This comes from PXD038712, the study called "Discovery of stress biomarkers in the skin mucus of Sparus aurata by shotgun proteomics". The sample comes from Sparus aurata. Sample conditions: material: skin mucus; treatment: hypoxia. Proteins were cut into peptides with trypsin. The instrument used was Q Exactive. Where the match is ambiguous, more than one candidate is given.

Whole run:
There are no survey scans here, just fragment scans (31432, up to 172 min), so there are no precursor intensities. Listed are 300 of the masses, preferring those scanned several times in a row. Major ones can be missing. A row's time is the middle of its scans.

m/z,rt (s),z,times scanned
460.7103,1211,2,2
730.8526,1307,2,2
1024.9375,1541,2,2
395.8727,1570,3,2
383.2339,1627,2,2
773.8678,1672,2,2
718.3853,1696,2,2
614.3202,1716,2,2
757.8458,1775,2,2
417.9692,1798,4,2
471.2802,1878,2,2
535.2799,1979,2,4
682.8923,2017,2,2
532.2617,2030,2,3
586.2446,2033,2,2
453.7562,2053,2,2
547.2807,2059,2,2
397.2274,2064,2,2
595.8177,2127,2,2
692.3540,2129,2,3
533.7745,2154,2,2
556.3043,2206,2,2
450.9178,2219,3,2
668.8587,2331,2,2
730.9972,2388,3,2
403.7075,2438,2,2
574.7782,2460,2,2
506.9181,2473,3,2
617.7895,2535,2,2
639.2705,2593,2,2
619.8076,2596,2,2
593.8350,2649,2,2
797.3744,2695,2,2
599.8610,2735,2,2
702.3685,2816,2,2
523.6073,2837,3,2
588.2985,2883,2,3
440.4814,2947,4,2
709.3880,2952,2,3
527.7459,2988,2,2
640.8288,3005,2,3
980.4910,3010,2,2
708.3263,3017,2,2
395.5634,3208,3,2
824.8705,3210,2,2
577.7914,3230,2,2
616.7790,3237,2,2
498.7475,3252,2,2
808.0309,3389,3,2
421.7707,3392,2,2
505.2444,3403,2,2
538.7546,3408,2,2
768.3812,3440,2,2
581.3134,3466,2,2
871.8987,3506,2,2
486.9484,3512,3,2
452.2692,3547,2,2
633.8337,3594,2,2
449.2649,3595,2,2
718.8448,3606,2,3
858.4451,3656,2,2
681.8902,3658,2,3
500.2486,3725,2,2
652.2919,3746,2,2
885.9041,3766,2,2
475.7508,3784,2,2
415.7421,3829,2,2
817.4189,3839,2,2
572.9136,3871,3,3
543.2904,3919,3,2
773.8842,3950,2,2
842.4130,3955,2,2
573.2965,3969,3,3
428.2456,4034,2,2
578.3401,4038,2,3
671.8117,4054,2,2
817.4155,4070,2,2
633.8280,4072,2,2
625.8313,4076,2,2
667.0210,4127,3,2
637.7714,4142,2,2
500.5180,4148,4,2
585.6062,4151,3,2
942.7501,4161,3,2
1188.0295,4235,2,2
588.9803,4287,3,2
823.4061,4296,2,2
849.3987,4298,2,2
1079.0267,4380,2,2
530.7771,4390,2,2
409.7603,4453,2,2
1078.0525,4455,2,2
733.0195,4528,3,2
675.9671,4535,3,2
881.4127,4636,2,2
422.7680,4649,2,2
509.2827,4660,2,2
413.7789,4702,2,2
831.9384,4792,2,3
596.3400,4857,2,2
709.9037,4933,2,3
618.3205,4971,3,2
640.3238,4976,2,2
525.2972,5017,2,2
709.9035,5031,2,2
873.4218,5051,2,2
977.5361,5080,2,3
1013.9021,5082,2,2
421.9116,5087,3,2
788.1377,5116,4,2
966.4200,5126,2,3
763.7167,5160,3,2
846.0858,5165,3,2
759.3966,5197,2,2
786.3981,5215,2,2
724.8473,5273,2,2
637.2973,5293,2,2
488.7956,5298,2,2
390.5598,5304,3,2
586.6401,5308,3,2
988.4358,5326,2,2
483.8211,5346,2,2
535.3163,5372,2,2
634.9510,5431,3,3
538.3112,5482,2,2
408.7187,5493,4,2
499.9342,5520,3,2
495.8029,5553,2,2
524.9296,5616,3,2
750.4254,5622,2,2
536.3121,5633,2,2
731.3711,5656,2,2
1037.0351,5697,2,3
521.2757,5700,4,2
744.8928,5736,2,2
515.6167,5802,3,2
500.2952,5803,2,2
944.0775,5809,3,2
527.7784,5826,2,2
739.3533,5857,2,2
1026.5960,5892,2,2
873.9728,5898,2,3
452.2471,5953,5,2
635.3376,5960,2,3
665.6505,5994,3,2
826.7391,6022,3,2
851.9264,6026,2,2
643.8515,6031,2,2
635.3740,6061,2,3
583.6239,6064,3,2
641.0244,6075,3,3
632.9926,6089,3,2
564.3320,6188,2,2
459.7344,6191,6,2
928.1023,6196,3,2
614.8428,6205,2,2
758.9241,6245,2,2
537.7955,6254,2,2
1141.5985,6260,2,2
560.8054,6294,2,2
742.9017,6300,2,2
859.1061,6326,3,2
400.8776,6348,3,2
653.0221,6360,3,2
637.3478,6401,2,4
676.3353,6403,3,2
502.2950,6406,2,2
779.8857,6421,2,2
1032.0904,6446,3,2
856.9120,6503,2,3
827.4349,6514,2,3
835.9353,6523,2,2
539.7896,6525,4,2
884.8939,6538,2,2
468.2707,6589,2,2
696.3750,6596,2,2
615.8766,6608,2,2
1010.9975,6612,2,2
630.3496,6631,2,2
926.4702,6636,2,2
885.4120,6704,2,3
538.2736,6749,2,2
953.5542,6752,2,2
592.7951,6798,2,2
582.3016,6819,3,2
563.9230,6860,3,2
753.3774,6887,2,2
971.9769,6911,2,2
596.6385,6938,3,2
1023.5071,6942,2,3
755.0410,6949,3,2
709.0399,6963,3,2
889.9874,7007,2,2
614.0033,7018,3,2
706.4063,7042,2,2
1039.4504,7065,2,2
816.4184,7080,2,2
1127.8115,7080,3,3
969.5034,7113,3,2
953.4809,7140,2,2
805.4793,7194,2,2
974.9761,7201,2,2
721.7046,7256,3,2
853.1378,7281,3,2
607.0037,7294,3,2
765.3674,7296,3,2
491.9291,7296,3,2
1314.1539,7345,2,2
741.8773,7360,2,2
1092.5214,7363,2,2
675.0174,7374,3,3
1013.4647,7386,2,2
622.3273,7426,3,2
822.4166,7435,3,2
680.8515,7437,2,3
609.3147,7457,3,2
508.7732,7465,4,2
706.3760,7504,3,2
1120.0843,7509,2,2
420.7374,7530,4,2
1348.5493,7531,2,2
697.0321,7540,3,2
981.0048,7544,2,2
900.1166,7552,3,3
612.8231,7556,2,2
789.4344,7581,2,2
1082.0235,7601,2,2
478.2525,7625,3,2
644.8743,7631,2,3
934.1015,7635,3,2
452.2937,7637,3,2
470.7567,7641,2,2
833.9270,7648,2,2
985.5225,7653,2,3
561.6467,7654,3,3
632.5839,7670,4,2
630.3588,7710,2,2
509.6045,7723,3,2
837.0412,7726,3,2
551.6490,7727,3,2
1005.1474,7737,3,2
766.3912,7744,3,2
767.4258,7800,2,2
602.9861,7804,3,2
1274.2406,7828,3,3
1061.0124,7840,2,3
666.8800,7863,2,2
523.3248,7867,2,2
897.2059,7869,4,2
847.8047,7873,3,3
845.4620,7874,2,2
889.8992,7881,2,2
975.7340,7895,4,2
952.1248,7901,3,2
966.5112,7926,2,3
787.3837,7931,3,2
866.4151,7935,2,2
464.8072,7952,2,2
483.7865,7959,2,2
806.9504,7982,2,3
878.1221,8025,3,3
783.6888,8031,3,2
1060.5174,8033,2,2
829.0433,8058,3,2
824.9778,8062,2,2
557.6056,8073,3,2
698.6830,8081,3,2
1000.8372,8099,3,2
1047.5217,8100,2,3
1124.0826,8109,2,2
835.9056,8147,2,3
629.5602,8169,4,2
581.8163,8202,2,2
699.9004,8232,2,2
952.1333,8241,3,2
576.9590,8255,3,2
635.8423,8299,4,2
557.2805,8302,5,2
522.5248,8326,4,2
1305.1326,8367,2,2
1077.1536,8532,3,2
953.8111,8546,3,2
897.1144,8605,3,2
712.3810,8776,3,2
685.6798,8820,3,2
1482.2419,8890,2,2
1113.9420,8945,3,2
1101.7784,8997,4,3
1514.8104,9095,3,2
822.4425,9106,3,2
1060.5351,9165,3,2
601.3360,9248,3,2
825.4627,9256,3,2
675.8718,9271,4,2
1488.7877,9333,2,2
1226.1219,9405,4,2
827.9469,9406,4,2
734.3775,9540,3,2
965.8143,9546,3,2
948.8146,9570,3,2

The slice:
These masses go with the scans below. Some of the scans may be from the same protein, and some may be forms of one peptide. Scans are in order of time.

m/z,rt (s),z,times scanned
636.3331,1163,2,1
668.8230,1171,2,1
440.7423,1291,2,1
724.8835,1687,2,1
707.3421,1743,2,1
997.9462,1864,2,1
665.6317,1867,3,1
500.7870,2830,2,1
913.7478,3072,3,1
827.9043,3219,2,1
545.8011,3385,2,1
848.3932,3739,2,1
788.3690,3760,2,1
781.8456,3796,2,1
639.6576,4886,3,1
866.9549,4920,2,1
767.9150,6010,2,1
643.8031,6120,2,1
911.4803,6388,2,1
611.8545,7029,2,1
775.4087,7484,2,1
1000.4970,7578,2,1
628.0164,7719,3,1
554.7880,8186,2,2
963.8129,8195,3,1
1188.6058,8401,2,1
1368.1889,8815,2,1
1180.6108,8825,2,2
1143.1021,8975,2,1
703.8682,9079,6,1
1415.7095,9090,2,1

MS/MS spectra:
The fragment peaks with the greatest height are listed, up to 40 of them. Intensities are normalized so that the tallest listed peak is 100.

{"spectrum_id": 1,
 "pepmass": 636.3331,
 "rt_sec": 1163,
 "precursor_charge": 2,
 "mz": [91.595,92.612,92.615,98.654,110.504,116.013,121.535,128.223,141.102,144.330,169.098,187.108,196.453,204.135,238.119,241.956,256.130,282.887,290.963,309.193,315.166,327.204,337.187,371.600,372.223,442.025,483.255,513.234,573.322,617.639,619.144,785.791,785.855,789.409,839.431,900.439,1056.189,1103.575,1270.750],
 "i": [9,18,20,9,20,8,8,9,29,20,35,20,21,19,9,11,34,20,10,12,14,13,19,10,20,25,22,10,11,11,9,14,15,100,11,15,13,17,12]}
Annotation: 204.135 y2 +GK | 789.409 y8 | 1103.575 y11 +SVQ | 169.098 b2 +PA | 256.130 b3 +S | 483.255 b5 +VQ | 839.431 b9 | 187.108 y2-NH3 | 315.166 y3-NH3 | 900.439 y9-NH3 | 238.119 b3-H2O | 337.187 b4-H2O | 141.102 a2
Best hit: PASVQPASTTQGK (prob. 85%)
Source protein: RNA helicase (LOC115578451, A0A671Z2Y9)

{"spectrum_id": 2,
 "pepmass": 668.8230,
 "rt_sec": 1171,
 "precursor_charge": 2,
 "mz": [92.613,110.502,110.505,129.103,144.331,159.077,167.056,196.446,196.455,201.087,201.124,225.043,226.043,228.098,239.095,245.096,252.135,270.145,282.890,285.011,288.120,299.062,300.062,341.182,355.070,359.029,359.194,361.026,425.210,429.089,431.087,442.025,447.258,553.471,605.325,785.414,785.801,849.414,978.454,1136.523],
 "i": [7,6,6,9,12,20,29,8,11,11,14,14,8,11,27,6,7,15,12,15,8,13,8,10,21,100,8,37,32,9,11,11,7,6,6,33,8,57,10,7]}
Annotation: 447.258 y4 | 605.325 y6 +GT | 849.414 y8 +PM(+15.99) | 425.210 y8 2+ | 978.454 y9 +E | 1136.523 y11 +SA | 201.124 b2 +LS | 359.194 b4 +SA | 129.103 y1-H2O | 785.414 y8-CH4SO | 270.145 b3-H2O | 341.182 b4-H2O | 288.120 SAE internal
Best hit: LSSAEPM(+15.99)GTQTAK (prob. 90%)
Source protein: Microtubule actin crosslinking factor 1 (MACF1, A0A671XCI9)

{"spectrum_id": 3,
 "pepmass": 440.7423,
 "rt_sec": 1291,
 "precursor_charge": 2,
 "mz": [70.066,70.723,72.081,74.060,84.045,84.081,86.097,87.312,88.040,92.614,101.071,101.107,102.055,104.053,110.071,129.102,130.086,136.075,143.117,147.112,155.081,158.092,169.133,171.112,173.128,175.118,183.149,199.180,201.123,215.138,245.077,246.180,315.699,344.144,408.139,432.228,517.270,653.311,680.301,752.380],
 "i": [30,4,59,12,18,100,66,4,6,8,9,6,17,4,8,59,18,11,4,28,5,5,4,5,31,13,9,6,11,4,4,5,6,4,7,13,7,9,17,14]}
Annotation: 147.112 y1 +K | 246.180 y2 +V | 653.311 y5 +DEY | 752.380 y6 +V | 129.102 y1-H2O | 130.086 y1-NH3 | 101.107 a1 | 432.228 p-NH3 2+ | 344.144 VDE internal | 408.139 DEY internal | 72.081 Imm-V | 84.045 Imm-E-H2O | 84.081 Imm-K-NH3 | 88.040 Imm-D | 102.055 Imm-E | 136.075 Imm-Y
Best hit: KVDEYVK (prob. 99%)
Source protein: Sorbitol dehydrogenase (SORD, A0A671VAM2)

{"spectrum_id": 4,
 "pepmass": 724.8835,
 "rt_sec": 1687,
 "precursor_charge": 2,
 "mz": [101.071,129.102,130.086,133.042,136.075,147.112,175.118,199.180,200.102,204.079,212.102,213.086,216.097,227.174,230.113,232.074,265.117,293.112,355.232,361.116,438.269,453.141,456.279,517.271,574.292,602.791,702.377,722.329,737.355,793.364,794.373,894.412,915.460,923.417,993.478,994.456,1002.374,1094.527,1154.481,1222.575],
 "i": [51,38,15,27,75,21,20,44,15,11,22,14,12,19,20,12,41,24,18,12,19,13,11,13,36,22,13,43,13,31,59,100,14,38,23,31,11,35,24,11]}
Annotation: 147.112 y1 +K | 722.329 y7 | 793.364 y8 +A | 894.412 y9 +T | 993.478 y10 +V | 1094.527 y11 +T | 1222.575 y12 +Q | 227.174 b2 +LI | 355.232 b3 +Q | 456.279 b4 +T | 129.102 y1-H2O | 130.086 y1-NH3 | 602.791 y12-H2O 2+ | 438.269 b4-H2O | 199.180 a2 | 212.102 TAG-H2O internal | 216.097 AGS internal | 230.113 TAG internal | 101.071 Imm-Q
Best hit: LIQTVTAGSSSQEK (prob. 99%)
Source protein: Ral GTPase activating protein catalytic subunit alpha 2 (RALGAPA2, A0A671YTX6)
Probably co-isolated: YEC(+57.02)AEGYGGSPTR, 2+, precursor 723.80. Ions: 175.118 y1 | 293.112 b2 | 453.141 b3 | 517.271 y5 | 574.292 y6 | 737.355 y7 | 794.373 y8 | 923.417 y9 | 994.456 y10 | 1154.481 y11

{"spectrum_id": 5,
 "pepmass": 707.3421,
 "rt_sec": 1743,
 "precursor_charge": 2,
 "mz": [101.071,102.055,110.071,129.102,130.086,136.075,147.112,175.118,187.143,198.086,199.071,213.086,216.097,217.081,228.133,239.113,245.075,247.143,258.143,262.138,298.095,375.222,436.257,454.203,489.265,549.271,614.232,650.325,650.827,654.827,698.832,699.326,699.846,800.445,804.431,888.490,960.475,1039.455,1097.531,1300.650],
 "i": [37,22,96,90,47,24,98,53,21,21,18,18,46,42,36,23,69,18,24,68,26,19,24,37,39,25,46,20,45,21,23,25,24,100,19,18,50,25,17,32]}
Annotation: 147.112 y1 +K | 262.138 y2 +D | 375.222 y3 +L | 489.265 y4 +N | 800.445 y7 +PTI | 960.475 y8 +C(+57.02) | 1097.531 y9 +H | 549.271 y9 2+ | 216.097 b2 +NT | 454.203 b4 +TH | 614.232 b5 +C(+57.02) | 1039.455 b9 | 129.102 y1-H2O | 130.086 y1-NH3 | 198.086 b2-H2O | 199.071 b2-NH3 | 698.832 p-NH3 2+ | 228.133 IN internal | 239.113 TH internal | 298.095 HC(+57.02) internal | 110.071 Imm-H
Best hit: NTTHC(+57.02)PTINLDK (prob. 99%)
Source protein: Large ribosomal subunit protein uL15 (RPL27A, A0A671YIZ3)

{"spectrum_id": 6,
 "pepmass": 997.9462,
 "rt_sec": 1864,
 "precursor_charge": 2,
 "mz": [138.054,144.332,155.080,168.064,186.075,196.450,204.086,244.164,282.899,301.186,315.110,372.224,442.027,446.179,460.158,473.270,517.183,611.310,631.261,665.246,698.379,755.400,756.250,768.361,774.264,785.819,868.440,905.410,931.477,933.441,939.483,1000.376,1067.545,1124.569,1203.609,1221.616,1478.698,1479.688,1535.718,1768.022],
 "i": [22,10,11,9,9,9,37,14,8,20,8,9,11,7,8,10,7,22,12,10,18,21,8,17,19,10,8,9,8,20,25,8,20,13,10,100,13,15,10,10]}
Annotation: 244.164 y2 +PK | 301.186 y3 +G | 372.224 y4 +A | 473.270 y5 +T | 698.379 y8 +PGA | 755.400 y9 +G | 939.483 y11 +PS | 1067.545 y13 +AG | 1124.569 y14 +G | 1221.616 y15 +P | 611.310 y15 2+ | 1478.698 y17 +PC(+57.02) | 1535.718 y18 +G | 768.361 y18 2+ | 460.158 b6 | 517.183 b7 +G | 774.264 b9 +PC(+57.02) | 1203.609 y15-H2O | 756.250 b9-H2O | 155.080 GP internal | 315.110 C(+57.02)GP internal
Best hit: GGAGGC(+57.02)GPC(+57.02)PGAGPSGPGATAGPK (prob. 99%)
Source protein: R3H domain containing 2 (R3HDM2, A0A671Y1B7)

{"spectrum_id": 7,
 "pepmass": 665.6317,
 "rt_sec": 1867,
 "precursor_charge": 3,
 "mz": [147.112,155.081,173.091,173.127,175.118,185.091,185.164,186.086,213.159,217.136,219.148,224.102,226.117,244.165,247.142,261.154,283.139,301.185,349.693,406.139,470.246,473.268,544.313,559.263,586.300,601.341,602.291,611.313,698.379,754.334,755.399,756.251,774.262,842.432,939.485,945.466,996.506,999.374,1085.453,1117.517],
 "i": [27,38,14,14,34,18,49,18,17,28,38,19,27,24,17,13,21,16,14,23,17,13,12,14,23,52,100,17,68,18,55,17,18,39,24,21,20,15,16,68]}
Same neutral mass as scan 6, at another charge and at about the same time. The peaks in common include that scan's b9, y2, y3, y5, y8, y9, y11 and y15 2+.
Annotation: 147.112 y1 +K | 244.165 y2 +P | 301.185 y3 +G | 473.268 y5 +TA | 698.379 y8 +PGA | 349.693 y8 2+ | 755.399 y9 +G | 842.432 y10 +S | 939.485 y11 +P | 470.246 y11 2+ | 996.506 y12 +G | 611.313 y15 2+ +PGA | 186.086 b3 +GGA | 774.262 b9 | 999.374 b12 +PGA | 756.251 b9-H2O | 155.081 GP internal | 173.091 AT internal | 185.091 PS internal | 226.117 PGA internal | 283.139 PGAG internal
Best hit: GGAGGC(+57.02)GPC(+57.02)PGAGPSGPGATAGPK (prob. 99%)
Source protein: R3H domain containing 2 (R3HDM2, A0A671Y1B7)

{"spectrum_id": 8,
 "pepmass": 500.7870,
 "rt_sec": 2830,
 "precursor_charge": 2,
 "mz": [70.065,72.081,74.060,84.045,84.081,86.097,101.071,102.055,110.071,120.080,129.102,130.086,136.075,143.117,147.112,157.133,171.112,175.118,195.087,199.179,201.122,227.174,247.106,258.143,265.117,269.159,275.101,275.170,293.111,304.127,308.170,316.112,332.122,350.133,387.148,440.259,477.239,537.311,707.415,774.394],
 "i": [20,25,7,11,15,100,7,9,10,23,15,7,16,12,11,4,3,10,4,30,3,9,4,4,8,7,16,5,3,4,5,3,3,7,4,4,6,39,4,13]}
Annotation: 147.112 y1 +K | 275.170 y2 +Q | 774.394 y7 | 227.174 b2 +LL | 129.102 y1-H2O | 130.086 y1-NH3 | 258.143 y2-NH3 | 199.179 a2 | 316.112 ADE internal | 387.148 ADEA internal | 84.045 Imm-E-H2O | 84.081 Imm-K-NH3 | 86.097 Imm-L/I | 101.071 Imm-Q | 102.055 Imm-E
Best hit: LLADEALQK (prob. 90%)
Source protein: Propionate--CoA ligase (ACSS2, A0A671Z0X7)

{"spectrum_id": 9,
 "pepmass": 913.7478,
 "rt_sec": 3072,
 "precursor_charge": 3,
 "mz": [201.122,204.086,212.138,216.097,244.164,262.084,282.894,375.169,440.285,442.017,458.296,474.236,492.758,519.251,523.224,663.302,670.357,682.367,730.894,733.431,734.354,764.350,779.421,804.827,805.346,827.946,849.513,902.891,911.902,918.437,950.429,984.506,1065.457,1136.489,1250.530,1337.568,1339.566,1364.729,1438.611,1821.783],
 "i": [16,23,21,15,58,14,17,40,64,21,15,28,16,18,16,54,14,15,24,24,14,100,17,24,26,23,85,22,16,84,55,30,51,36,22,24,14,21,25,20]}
Annotation: 519.251 y4 | 663.302 y6 +GS | 764.350 y7 +T | 950.429 y8 +W | 1065.457 y9 +D | 1136.489 y10 +A | 1250.530 y11 +N | 1337.568 y12 +S | 1438.611 y13 +T | 1821.783 y17 | 523.224 b5 | 805.346 b8 +PQG | 918.437 b9 +I | 902.891 y17-NH3 2+ | 216.097 SQ internal
Best hit: SPHSNPQGIPASQTSNADWTGSSQER (prob. 90%)
Source protein: RING-type E3 ubiquitin transferase (si:busm1-163l24.3, A0A671W2G1)

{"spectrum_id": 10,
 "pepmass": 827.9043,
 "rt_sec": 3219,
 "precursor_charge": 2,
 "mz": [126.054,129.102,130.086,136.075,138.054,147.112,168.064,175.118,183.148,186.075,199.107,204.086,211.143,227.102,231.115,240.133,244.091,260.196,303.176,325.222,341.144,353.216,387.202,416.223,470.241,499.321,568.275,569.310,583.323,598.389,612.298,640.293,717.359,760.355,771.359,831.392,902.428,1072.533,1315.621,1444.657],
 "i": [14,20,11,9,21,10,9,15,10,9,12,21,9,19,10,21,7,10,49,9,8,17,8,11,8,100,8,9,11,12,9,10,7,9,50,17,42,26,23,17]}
Annotation: 175.118 y1 +R | 303.176 y2 +Q | 760.355 y6 | 831.392 y7 +A | 902.428 y8 +A | 1072.533 y10 +GI | 1315.621 y13 +GGE | 1444.657 y14 +E | 771.359 y15 2+ +P | 211.143 b2 +IP | 640.293 b7 | 183.148 a2 | 612.298 a7 | 244.091 EGG internal | 341.144 PEGG internal
Best hit: IPEGGEGIAANEVDQR (prob. 99%)
Source protein: Microtubule actin crosslinking factor 1 (MACF1, A0A671XCI9)

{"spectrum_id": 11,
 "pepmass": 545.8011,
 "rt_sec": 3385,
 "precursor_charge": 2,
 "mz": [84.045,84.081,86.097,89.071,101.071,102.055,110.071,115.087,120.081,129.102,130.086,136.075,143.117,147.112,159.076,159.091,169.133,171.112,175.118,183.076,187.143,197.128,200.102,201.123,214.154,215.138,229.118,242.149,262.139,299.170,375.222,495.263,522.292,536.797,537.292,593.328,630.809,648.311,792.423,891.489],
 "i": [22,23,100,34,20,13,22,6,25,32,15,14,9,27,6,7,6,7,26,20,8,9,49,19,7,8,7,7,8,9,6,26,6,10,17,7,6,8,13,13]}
Annotation: 147.112 y1 +K | 262.139 y2 +D | 375.222 y3 +L | 522.292 y4 +F | 593.328 y5 +A | 792.423 y7 +AQ | 891.489 y8 +V | 200.102 b2 +AQ | 299.170 b3 +V | 129.102 y1-H2O | 130.086 y1-NH3 | 183.076 b2-NH3 | 143.117 VA-CO internal | 171.112 VA internal | 201.123 LD-CO internal | 229.118 LD internal | 84.045 Imm-Q-NH3 | 84.081 Imm-K-NH3 | 86.097 Imm-L/I | 101.071 Imm-Q | 120.081 Imm-F
Best hit: AQVAQAFLDK (prob. 90%)
Source protein: Conserved oligomeric Golgi complex subunit 6 (COG6, A0A671UFU5)

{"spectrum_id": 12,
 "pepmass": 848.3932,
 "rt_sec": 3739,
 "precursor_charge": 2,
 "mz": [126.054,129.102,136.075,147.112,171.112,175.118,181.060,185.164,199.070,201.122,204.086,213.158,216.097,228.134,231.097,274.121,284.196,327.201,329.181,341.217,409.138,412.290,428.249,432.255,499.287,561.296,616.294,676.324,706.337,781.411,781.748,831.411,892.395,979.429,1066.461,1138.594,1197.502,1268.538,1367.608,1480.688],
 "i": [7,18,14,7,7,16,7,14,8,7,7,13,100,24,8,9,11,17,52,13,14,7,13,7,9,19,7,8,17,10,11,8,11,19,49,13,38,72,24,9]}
Annotation: 175.118 y1 +R | 432.255 y4 +GSL | 561.296 y5 +E | 676.324 y6 +D | 892.395 y8 +SE | 979.429 y9 +S | 1066.461 y10 +S | 1197.502 y11 +M | 1268.538 y12 +A | 1367.608 y13 +V | 1480.688 y14 +L | 216.097 b2 +SQ | 329.181 b3 +L | 428.249 b4 +V | 499.287 b5 +A | 199.070 b2-NH3 | 171.112 VA internal | 185.164 LV-CO internal | 201.122 SL internal | 213.158 LV internal | 284.196 LVA internal | 341.217 QLV internal
Best hit: SQLVAMSSSEDEGSLR (prob. 99%)
Source protein: Microtubule actin crosslinking factor 1 (MACF1, A0A671XCI9)

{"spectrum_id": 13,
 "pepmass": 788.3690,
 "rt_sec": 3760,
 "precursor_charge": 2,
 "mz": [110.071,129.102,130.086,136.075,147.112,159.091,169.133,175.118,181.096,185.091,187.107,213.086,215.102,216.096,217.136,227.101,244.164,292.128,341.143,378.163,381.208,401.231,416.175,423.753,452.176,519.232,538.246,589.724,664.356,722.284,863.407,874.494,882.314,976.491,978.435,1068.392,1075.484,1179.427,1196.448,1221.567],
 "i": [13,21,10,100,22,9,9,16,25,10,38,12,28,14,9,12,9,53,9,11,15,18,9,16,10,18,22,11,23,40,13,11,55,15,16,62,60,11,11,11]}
Annotation: 147.112 y1 +K | 976.491 y9 | 1221.567 y11 +NM | 129.102 y1-H2O | 130.086 y1-NH3 | 452.176 b5-NH3
Best hit: AGPENMDTSLNEGLK (prob. 60%)
Source protein: Protein odr-4 homolog (ODR4, A0A671UUH3), if the peptide is right
Probably co-isolated: DVYQWC(+57.02)GSEC(+57.02)NR, 2+, precursor 787.31. Ions: 175.118 y1 | 215.102 b2 | 378.163 b3 | 722.284 y6 | 882.314 y7 | 1068.392 y8

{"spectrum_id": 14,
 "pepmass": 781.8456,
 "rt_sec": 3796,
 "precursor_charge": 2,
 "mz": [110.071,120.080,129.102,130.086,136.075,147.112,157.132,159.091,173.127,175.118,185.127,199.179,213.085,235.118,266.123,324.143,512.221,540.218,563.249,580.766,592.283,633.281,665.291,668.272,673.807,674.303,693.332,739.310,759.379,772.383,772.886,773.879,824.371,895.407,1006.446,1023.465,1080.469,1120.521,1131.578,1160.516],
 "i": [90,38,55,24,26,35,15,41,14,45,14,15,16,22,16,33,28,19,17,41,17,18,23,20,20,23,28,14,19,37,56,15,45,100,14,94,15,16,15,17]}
Annotation: 175.118 y1 +R | 592.283 y5 | 693.332 y6 +T | 824.371 y7 +M | 895.407 y8 +A | 1023.465 y9 +Q | 1160.516 y10 +H | 580.766 y10 2+ | 673.807 y11 2+ +W | 540.218 b4 | 668.272 b5 +Q | 739.310 b6 +A | 1006.446 y9-NH3 | 665.291 y11-NH3 2+ | 512.221 a4 | 266.123 HQ internal | 324.143 WH internal | 110.071 Imm-H | 159.091 Imm-W | 674.303 y11 2+ 13C
Best hit: TDWHQAMTGMTQR (prob. 99%)
Source protein: Proline-rich coiled-coil 1 (PRRC1, A0A671VMJ7)

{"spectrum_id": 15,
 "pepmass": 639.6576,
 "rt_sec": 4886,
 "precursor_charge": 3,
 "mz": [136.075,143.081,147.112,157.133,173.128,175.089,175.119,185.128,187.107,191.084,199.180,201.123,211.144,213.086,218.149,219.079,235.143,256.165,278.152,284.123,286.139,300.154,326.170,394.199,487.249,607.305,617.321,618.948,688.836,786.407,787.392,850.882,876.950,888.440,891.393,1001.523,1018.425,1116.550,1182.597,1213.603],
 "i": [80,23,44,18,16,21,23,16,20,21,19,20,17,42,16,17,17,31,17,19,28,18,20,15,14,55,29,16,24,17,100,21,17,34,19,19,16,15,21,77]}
Annotation: 175.119 y1 +R | 787.392 y6 | 394.199 y6 2+ | 888.440 y7 +T | 1001.523 y8 +L | 1116.550 y9 +D | 1213.603 y10 +P | 607.305 y10 2+ | 688.836 y11 2+ +Y | 143.081 b2 +AA | 256.165 b3 +L | 157.133 AL-CO internal | 185.128 AL internal | 213.086 PD internal | 286.139 ADV internal | 300.154 LAD internal | 326.170 PDL internal | 136.075 Imm-Y
Best hit: AALADVYPDLTPEEEKR (prob. 99%)
Source protein: 5'-3' exoribonuclease (XRN2, A0A671WZZ8)

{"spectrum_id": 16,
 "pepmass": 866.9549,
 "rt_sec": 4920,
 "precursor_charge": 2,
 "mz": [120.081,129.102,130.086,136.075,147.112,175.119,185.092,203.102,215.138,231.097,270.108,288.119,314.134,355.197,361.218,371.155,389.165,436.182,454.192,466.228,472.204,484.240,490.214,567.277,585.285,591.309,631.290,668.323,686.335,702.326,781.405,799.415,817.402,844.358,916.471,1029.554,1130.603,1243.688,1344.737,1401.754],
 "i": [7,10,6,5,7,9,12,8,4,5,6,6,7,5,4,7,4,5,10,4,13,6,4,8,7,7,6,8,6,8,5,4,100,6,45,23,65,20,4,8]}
Annotation: 175.119 y1 +R | 361.218 y3 +SV | 591.309 y5 +TE | 817.402 y7 +PE | 916.471 y8 +V | 1029.554 y9 +L | 1130.603 y10 +T | 1243.688 y11 +I | 1344.737 y12 +T | 1401.754 y13 +G | 203.102 b2 +TT | 389.165 b4 +EG | 490.214 b5 +T | 185.092 b2-H2O | 314.134 b3-H2O | 371.155 b4-H2O | 472.204 b5-H2O | 585.285 b6-H2O | 686.335 b7-H2O | 799.415 b8-H2O | 215.138 TI internal | 231.097 TE internal | 270.108 TEG-H2O internal | 288.119 TEG internal
Best hit: TTEGTITLVPETESVR (prob. 99%)
Source protein: Uncharacterized LOC115576412 (LOC115576412, A0A671WK44)

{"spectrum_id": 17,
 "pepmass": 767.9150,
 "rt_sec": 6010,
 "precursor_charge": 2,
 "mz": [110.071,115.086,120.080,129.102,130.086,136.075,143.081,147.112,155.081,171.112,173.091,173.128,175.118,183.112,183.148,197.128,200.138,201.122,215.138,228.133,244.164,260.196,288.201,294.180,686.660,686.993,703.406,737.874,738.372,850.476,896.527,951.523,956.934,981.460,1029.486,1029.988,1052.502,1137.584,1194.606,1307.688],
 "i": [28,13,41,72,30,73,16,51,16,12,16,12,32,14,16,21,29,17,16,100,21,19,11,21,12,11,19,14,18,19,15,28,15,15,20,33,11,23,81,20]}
Annotation: 175.118 y1 +R | 288.201 y2 +I | 703.406 y6 | 850.476 y7 +F | 951.523 y8 +T | 1137.584 y10 +GE | 1194.606 y11 +G | 1307.688 y12 +I | 228.133 b2 +IN | 200.138 a2 | 120.080 Imm-F
Best hit: INIGGETFTSQVIR (prob. 99%)
Source protein: Extended synaptotagmin 1 (ESYT1, A0A671Y6R8)

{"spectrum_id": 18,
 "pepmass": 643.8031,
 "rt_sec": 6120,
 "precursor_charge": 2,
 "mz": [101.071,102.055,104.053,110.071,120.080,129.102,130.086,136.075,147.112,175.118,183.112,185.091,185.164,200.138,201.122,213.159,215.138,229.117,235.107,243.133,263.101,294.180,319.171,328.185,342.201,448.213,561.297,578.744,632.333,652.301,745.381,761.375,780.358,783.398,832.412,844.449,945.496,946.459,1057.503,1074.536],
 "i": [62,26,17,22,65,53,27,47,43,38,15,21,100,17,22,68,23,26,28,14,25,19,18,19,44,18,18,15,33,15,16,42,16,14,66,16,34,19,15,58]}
Annotation: 147.112 y1 +K | 294.180 y2 +F | 783.398 y7 | 946.459 y8 +Y | 129.102 y1-H2O | 130.086 y1-NH3 | 1057.503 y9-NH3 | 185.091 a2 | 101.071 Imm-Q | 120.080 Imm-F | 136.075 Imm-Y
Best hit: DPQYADGFVFK (prob. 99%)
Source protein: 5'-3' exoribonuclease (XRN2, A0A671WZZ8)
Probably co-isolated: LVELAEALESGR, 2+, precursor 643.85. Ions: 175.118 y1 | 213.159 b2 | 319.171 y3 | 342.201 b3 | 448.213 y4 | 561.297 y5 | 632.333 y6 | 761.375 y7 | 832.412 y8 | 945.496 y9 | 1074.536 y10

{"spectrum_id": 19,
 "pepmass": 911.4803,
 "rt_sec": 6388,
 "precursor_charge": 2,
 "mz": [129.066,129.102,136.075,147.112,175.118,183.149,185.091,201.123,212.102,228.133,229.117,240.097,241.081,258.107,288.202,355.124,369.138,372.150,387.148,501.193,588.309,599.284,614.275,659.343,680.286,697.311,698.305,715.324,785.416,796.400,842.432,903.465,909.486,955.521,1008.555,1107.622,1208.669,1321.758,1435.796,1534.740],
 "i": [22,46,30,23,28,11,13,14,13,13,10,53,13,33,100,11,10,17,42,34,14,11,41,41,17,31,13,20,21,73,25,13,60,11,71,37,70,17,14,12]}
Annotation: 175.118 y1 +R | 288.202 y2 +L | 588.309 y5 +QGD | 659.343 y6 +A | 796.400 y7 +H | 909.486 y8 +L | 1008.555 y9 +V | 1107.622 y10 +V | 1208.669 y11 +T | 1321.758 y12 +L | 1435.796 y13 +N | 258.107 b2 +(+42.01)-SQ | 387.148 b3 +E | 501.193 b4 +N | 614.275 b5 +L | 715.324 b6 +T | 1534.740 b14 | 240.097 b2-H2O | 241.081 b2-NH3 | 369.138 b3-H2O | 697.311 b6-H2O | 201.123 TV internal | 228.133 NL internal | 229.117 DL internal | 372.150 QEN internal
Best hit: (+42.01)-SQENLTVVLHAQGDLR (prob. 99%)
Source protein: Sorbitol dehydrogenase (SORD, A0A671VAM2)

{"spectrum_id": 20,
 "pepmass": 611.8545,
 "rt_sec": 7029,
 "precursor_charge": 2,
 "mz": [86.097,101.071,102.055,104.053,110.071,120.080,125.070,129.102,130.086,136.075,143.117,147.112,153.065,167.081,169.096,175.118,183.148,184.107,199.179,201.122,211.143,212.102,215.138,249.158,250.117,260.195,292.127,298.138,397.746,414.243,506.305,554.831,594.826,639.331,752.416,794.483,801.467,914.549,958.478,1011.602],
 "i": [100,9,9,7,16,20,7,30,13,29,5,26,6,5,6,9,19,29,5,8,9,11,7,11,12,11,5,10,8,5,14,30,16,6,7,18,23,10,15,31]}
Annotation: 147.112 y1 +K | 260.195 y2 +L | 801.467 y7 | 914.549 y8 +L | 1011.602 y9 +P | 506.305 y9 2+ | 554.831 y10 2+ +P | 212.102 b2 +NP | 129.102 y1-H2O | 130.086 y1-NH3 | 292.127 b3-NH3 | 184.107 a2 | 183.148 PL-CO internal | 211.143 PL internal | 639.331 PLGLEE internal | 86.097 Imm-L/I | 102.055 Imm-E
Best hit: NPPLGLEEILK (prob. 99%)
Source protein: Hsp70-binding protein 1 (HSPBP1, A0A671VRU3)

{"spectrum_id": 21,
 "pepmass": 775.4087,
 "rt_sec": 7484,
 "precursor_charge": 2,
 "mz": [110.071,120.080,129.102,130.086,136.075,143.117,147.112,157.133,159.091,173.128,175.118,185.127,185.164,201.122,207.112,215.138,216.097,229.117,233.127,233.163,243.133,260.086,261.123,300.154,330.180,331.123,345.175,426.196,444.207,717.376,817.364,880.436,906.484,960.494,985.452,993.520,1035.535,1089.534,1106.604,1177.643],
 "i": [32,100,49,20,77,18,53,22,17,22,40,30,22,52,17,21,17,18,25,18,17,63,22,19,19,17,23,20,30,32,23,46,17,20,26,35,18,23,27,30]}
Annotation: 147.112 y1 +K | 717.376 y6 | 880.436 y7 +Y | 993.520 y8 +L | 1106.604 y9 +L | 1177.643 y10 +A | 260.086 b3 +SGD | 444.207 b5 +IA | 129.102 y1-H2O | 130.086 y1-NH3 | 426.196 b5-H2O | 300.154 DIA internal | 136.075 Imm-Y
Best hit: SGDIALLYLQEAEK (prob. 99%)
Source protein: Tetratricopeptide repeat protein 7B (TTC7B, A0A671XT75)

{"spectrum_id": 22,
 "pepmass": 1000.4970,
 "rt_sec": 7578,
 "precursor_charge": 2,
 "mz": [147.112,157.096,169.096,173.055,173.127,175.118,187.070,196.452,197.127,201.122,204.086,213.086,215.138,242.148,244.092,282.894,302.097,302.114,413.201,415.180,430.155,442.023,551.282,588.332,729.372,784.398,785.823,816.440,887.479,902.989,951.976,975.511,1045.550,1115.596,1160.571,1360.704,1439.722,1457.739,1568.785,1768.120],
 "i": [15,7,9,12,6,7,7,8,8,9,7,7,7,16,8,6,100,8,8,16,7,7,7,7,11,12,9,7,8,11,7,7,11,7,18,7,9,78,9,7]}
Annotation: 147.112 y1 +K | 588.332 y5 | 816.440 y7 +LD | 887.479 y8 +A | 1045.550 y10 +AS | 1160.571 y11 +D | 1457.739 y14 +PSL | 729.372 y14 2+ | 173.055 b2 +DG | 302.097 b3 +E | 415.180 b4 +I | 1439.722 y14-H2O | 784.398 y15-H2O 2+ | 173.127 SL-CO internal | 187.070 GE internal | 201.122 SL internal | 242.148 IQ internal | 413.201 PSLD internal
Best hit: DGEIQPSLDASALDEALQK (prob. 99%)
Source protein: Microtubule actin crosslinking factor 1 (MACF1, A0A671XCI9)

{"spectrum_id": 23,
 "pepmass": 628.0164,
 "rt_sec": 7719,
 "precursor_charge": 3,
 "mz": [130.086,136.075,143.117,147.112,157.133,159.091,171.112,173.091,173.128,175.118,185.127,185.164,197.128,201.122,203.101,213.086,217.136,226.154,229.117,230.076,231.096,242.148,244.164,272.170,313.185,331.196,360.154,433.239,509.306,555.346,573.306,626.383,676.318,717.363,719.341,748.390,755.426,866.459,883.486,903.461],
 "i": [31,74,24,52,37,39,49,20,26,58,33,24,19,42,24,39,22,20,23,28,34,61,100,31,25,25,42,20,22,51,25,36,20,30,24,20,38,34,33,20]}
Annotation: 147.112 y1 +K | 244.164 y2 +P | 555.346 y5 +PTL | 626.383 y6 +A | 755.426 y7 +E | 883.486 y8 +Q | 171.112 b2 +IG | 242.148 b3 +A | 130.086 y1-NH3 | 226.154 y2-H2O | 866.459 y8-NH3 | 433.239 y8-H2O 2+ | 509.306 b6-H2O | 143.117 a2 | 157.133 AI-CO internal | 173.091 AT internal | 185.127 AI internal | 213.086 PD internal | 313.185 GAIA internal | 360.154 PDF internal
Best hit: IGAIATPDFIQEAPTLPK (prob. 90%)
Source protein: Propionate--CoA ligase (ACSS2, A0A671Z0X7)

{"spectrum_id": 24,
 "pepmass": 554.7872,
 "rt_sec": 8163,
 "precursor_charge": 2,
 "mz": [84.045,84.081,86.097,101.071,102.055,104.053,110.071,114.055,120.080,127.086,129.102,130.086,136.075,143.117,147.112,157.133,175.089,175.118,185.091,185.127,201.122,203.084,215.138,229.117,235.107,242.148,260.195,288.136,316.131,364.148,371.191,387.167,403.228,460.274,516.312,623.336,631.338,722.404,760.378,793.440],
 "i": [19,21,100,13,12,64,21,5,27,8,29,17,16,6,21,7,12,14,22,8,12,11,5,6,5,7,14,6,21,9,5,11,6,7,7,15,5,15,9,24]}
Annotation: 147.112 y1 +K | 260.195 y2 +L | 460.274 y4 +AE | 623.336 y5 +Y | 722.404 y6 +V | 793.440 y7 +A | 114.055 b1 +(+42.01)-A | 185.091 b2 +A | 316.131 b3 +M | 387.167 b4 +A | 129.102 y1-H2O | 130.086 y1-NH3 | 288.136 a3 | 175.089 AM-CO internal | 203.084 AM internal | 235.107 YA internal | 364.148 YAE internal | 84.045 Imm-E-H2O | 84.081 Imm-K-NH3 | 86.097 Imm-L/I | 102.055 Imm-E | 104.053 Imm-M | 136.075 Imm-Y
Best hit: (+42.01)-AAMAVYAELK (prob. 99%)
Source protein: Uncharacterized protein (A0A671W178)

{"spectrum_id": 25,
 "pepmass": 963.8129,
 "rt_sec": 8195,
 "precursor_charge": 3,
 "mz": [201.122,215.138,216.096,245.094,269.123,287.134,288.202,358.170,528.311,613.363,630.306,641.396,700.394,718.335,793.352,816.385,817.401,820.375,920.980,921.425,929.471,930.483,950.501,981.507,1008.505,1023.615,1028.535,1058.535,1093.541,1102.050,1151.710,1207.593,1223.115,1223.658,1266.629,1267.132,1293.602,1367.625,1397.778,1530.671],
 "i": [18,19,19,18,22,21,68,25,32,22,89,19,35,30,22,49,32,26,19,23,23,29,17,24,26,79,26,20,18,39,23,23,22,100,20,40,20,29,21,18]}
Annotation: 288.202 y2 +LR | 613.363 y5 +PLD | 700.394 y6 +S | 1023.615 y9 +PII | 1151.710 y10 +K | 1397.778 y12 +MD | 1058.535 y18 2+ | 1102.050 y19 2+ +S | 1223.115 y21 2+ +EL | 1266.629 y22 2+ +S | 287.134 b3 +ASQ | 358.170 b4 +A | 921.425 b9 | 1093.541 y19-NH3 2+ | 269.123 b3-H2O | 1267.132 y22 2+ 13C
Best hit: ASQASELSFENNDVMDKPIISPLDLR (prob. 90%)
Source protein: protein kinase C (PKN2, A0A671XPI9)

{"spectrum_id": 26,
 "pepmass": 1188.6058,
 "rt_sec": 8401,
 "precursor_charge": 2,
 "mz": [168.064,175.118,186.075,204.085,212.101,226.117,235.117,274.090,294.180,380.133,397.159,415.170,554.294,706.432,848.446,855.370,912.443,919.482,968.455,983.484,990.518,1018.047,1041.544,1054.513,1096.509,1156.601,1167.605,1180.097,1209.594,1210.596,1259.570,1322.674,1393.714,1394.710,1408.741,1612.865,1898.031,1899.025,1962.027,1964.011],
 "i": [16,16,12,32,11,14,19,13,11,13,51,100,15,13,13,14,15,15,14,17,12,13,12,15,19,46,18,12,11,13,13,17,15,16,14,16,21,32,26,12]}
Annotation: 294.180 y2 +FK | 554.294 y4 +M(+15.99)L | 912.443 y8 | 983.484 y9 +A | 1054.513 y10 +A | 1167.605 y11 +L | 1408.741 y13 +QI | 1962.027 y18 | 415.170 b3 +NYH | 855.370 b7 | 968.455 b8 +I | 1096.509 b9 +Q | 1209.594 b10 +I | 1322.674 b11 +L | 1393.714 b12 +A | 848.446 y8-CH4SO | 919.482 y9-CH4SO | 990.518 y10-CH4SO | 1898.031 y18-CH4SO | 397.159 b3-H2O | 1156.601 p-CH4SO 2+ | 212.101 PN internal | 235.117 HP internal | 1210.596 b10 13C | 1394.710 b12 13C | 1899.025 y18-CH4SO 13C
Best hit: NYHPNTQIQILAAGAETM(+15.99)LFK (prob. 99%)
Source protein: Scinderin like a (scinla, A0A671V115)

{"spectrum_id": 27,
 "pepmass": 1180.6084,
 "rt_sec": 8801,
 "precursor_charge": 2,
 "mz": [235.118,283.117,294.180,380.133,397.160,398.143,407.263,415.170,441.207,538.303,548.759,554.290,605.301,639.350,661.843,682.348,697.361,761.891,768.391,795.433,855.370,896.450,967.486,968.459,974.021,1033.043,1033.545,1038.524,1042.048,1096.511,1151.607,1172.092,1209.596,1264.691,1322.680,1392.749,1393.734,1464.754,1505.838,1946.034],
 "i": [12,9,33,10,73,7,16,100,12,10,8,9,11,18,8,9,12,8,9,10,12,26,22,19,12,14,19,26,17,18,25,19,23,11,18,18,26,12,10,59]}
Relative to scan 26, the neutral mass is about 15.99 Da lighter. Shared peaks include that scan's b3, b7, b8, b9, b10, b11 and y2. Moved by the same mass: scan 26's y4 to 538.303, y8 to 896.450, y9 to 967.486, y10 to 1038.524, y11 to 1151.607.
Annotation: 294.180 y2 +FK | 407.263 y3 +L | 538.303 y4 +M | 639.350 y5 +T | 768.391 y6 +E | 896.450 y8 +GA | 967.486 y9 +A | 1038.524 y10 +A | 1151.607 y11 +L | 1264.691 y12 +I | 1392.749 y13 +Q | 1505.838 y14 +I | 1946.034 y18 | 1042.048 y19 2+ +H | 415.170 b3 +NYH | 855.370 b7 | 968.459 b8 +I | 1096.511 b9 +Q | 1209.596 b10 +I | 605.301 b10 2+ | 1322.680 b11 +L | 661.843 b11 2+ | 697.361 b12 2+ +A | 1464.754 b13 +A | 1033.043 y19-H2O 2+ | 1033.545 y19-NH3 2+ | 397.160 b3-H2O | 398.143 b3-NH3 | 1172.092 p-NH3 2+ | 235.118 HP internal | 441.207 PNTQ internal | 554.290 PNTQI internal | 682.348 PNTQIQ internal
Best hit: NYHPNTQIQILAAGAETMLFK (prob. 99%)
Source protein: Scinderin like a (scinla, A0A671V115)

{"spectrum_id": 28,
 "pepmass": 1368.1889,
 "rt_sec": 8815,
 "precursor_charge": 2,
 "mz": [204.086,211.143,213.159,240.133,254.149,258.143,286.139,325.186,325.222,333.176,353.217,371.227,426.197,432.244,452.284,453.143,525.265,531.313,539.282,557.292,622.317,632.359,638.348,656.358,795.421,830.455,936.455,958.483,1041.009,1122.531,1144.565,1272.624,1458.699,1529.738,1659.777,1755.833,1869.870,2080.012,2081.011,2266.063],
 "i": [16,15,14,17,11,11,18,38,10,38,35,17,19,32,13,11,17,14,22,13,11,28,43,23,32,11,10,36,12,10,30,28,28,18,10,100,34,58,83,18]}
Annotation: 333.176 y3 +GEK | 432.244 y4 +V | 531.313 y5 +V | 632.359 y6 +T | 795.421 y7 +Y | 958.483 y8 +Y | 1144.565 y9 +W | 1272.624 y10 +Q | 1458.699 y11 +W | 1529.738 y12 +A | 1755.833 y14 +PE | 1869.870 y15 +N | 2080.012 y17 +PI | 2266.063 y19 +GE | 213.159 b2 +VL | 371.227 b4 +GT | 656.358 b7 +VGE | 258.143 y2-H2O | 353.217 b4-H2O | 452.284 b5-H2O | 638.348 b7-H2O | 211.143 PI internal | 286.139 VGE internal | 325.186 PIN internal | 622.317 PINPEA internal | 2081.011 y17 13C
Best hit: VLGTVGEPINPEAWQWYYTVVGEK (prob. 99%)
Source protein: Propionate--CoA ligase (ACSS2, A0A671Z0X7)

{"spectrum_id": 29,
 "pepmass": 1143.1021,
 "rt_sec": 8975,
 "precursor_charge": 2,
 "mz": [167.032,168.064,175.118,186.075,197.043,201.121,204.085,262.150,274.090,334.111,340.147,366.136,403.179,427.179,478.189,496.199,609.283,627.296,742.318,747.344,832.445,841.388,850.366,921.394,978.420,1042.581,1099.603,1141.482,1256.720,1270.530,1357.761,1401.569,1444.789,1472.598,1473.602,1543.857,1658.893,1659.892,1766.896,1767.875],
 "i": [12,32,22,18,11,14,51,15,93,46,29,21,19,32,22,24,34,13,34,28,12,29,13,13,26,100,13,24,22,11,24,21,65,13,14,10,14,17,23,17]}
Annotation: 175.118 y1 +R | 262.150 y2 +S | 832.445 y7 | 1042.581 y9 +PL | 1256.720 y11 +LT | 1357.761 y12 +T | 1444.789 y13 +S | 1543.857 y14 +V | 1658.893 y15 +D | 340.147 b3 +(-17.03)-QDL | 427.179 b4 +S | 627.296 b6 +SL | 742.318 b7 +D | 841.388 b8 +V | 496.199 b5-H2O | 609.283 b6-H2O | 201.121 LS internal | 403.179 DLSS internal | 1659.892 y15 13C
Best hit: (-17.03)-QDLSSLDVSTLTPLSQEIISR (prob. 99%)
Source protein: protein-synthesizing GTPase (EIF2S3B, A0A671XBB7)

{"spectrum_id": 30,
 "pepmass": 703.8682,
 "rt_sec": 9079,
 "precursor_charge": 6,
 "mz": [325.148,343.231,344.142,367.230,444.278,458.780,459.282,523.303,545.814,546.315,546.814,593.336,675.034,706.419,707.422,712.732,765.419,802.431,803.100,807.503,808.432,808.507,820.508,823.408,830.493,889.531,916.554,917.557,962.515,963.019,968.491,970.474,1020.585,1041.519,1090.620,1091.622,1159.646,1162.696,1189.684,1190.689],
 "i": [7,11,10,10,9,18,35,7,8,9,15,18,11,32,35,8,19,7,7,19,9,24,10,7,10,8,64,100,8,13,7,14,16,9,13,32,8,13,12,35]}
Annotation: 343.231 y3 +PVK | 889.531 y8 | 962.515 y18 2+ | 675.034 y19 3+ +V | 712.732 y20 3+ +L | 765.419 y22 3+ +SA | 808.432 y23 3+ +E | 344.142 b3 +IDD | 963.019 y18 2+ 13C
Best hit: IDDMLNVSGHLLSTAEVESALVEHEVVAEAAVVGRPHPVK (prob. 60%)
Source protein: Propionate--CoA ligase (ACSS2, A0A671Z0X7), if the peptide is right

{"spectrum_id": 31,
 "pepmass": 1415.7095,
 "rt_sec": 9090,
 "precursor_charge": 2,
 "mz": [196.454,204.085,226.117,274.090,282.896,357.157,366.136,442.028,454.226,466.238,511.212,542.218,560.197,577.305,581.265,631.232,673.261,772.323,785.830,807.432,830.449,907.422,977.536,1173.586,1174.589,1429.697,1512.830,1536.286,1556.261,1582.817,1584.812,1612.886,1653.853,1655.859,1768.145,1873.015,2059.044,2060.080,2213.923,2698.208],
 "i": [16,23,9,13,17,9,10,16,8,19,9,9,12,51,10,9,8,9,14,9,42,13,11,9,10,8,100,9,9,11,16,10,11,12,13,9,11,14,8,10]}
Annotation: 466.238 y3 +YQR | 581.265 y4 +D | 807.432 y6 +LI | 977.536 y8 +AV | 1512.830 y13 | 1873.015 y16 +NFV | 542.218 b5 | 673.261 b6 +M | 772.323 b7 +V | 357.157 PQM internal
Best hit: SNDPQMVGENFVPPLLDAVLIDYQR (prob. 90%)
Source protein: Exportin-1 (XPO1, A0A671VQ77)

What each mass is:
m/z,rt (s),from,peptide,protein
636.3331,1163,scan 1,PASVQPASTTQGK,RNA helicase (A0A671Z2Y9)
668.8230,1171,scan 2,LSSAEPM(+15.99)GTQTAK,MACF1
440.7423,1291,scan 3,KVDEYVK,SORD
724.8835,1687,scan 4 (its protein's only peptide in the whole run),LIQTVTAGSSSQEK,RALGAPA2 (rests on one peptide)
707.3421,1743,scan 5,NTTHC(+57.02)PTINLDK,RPL27A
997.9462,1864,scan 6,GGAGGC(+57.02)GPC(+57.02)PGAGPSGPGATAGPK,R3HDM2
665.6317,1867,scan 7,GGAGGC(+57.02)GPC(+57.02)PGAGPSGPGATAGPK,R3HDM2
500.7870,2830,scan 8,LLADEALQK,ACSS2
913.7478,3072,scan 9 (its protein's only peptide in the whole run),SPHSNPQGIPASQTSNADWTGSSQER,si:busm1-163l24.3 (rests on one peptide)
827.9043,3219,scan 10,IPEGGEGIAANEVDQR,MACF1
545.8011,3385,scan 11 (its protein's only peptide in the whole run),AQVAQAFLDK,COG6 (rests on one peptide)
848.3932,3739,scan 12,SQLVAMSSSEDEGSLR,MACF1
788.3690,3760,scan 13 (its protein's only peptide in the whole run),AGPENMDTSLNEGLK (uncertain),"ODR4, if the peptide is right (rests on one peptide)"
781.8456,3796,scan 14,TDWHQAMTGMTQR,PRRC1
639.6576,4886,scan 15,AALADVYPDLTPEEEKR,XRN2
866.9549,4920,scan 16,TTEGTITLVPETESVR,Uncharacterized LOC115576412 (A0A671WK44)
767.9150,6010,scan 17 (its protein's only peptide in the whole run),INIGGETFTSQVIR,ESYT1 (rests on one peptide)
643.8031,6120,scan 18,DPQYADGFVFK,XRN2
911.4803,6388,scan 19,(+42.01)-SQENLTVVLHAQGDLR,SORD
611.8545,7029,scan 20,NPPLGLEEILK,HSPBP1
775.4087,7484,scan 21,SGDIALLYLQEAEK,TTC7B
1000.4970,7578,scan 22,DGEIQPSLDASALDEALQK,MACF1
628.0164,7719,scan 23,IGAIATPDFIQEAPTLPK,ACSS2
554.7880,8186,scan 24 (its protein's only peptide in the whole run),(+42.01)-AAMAVYAELK,Uncharacterized protein (A0A671W178) (rests on one peptide)
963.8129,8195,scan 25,ASQASELSFENNDVMDKPIISPLDLR,PKN2
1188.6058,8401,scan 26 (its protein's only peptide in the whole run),NYHPNTQIQILAAGAETM(+15.99)LFK,scinla (rests on one peptide)
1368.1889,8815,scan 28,VLGTVGEPINPEAWQWYYTVVGEK,ACSS2
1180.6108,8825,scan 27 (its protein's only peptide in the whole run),NYHPNTQIQILAAGAETMLFK,scinla (rests on one peptide)
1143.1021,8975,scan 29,(-17.03)-QDLSSLDVSTLTPLSQEIISR,EIF2S3B
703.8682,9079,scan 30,IDDMLNVSGHLLSTAEVESALVEHEVVAEAAVVGRPHPVK (uncertain),"ACSS2, if the peptide is right"
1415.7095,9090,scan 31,SNDPQMVGENFVPPLLDAVLIDYQR,XPO1

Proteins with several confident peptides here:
- Scans 2, 10, 12 and 22: 4 peptides of Microtubule actin crosslinking factor 1 (MACF1, A0A671XCI9). These scans cover residues 301-316, 582-597, 3145-3163 and 3676-3688 of its 5711 residues.
- Scans 3 and 19: 2 peptides of Sorbitol dehydrogenase (SORD, A0A671VAM2). These scans cover residues 2-17 and 97-103 of its 354 residues.
- Scans 8, 23 and 28: 3 peptides of Propionate--CoA ligase (ACSS2, A0A671Z0X7). These scans cover residues 211-219, 429-452 and 634-651 of its 696 residues. Scan 30 may belong here too.
- Scans 15 and 18: 2 peptides of 5'-3' exoribonuclease (XRN2, A0A671WZZ8). These scans cover residues 672-688 and 769-779 of its 971 residues.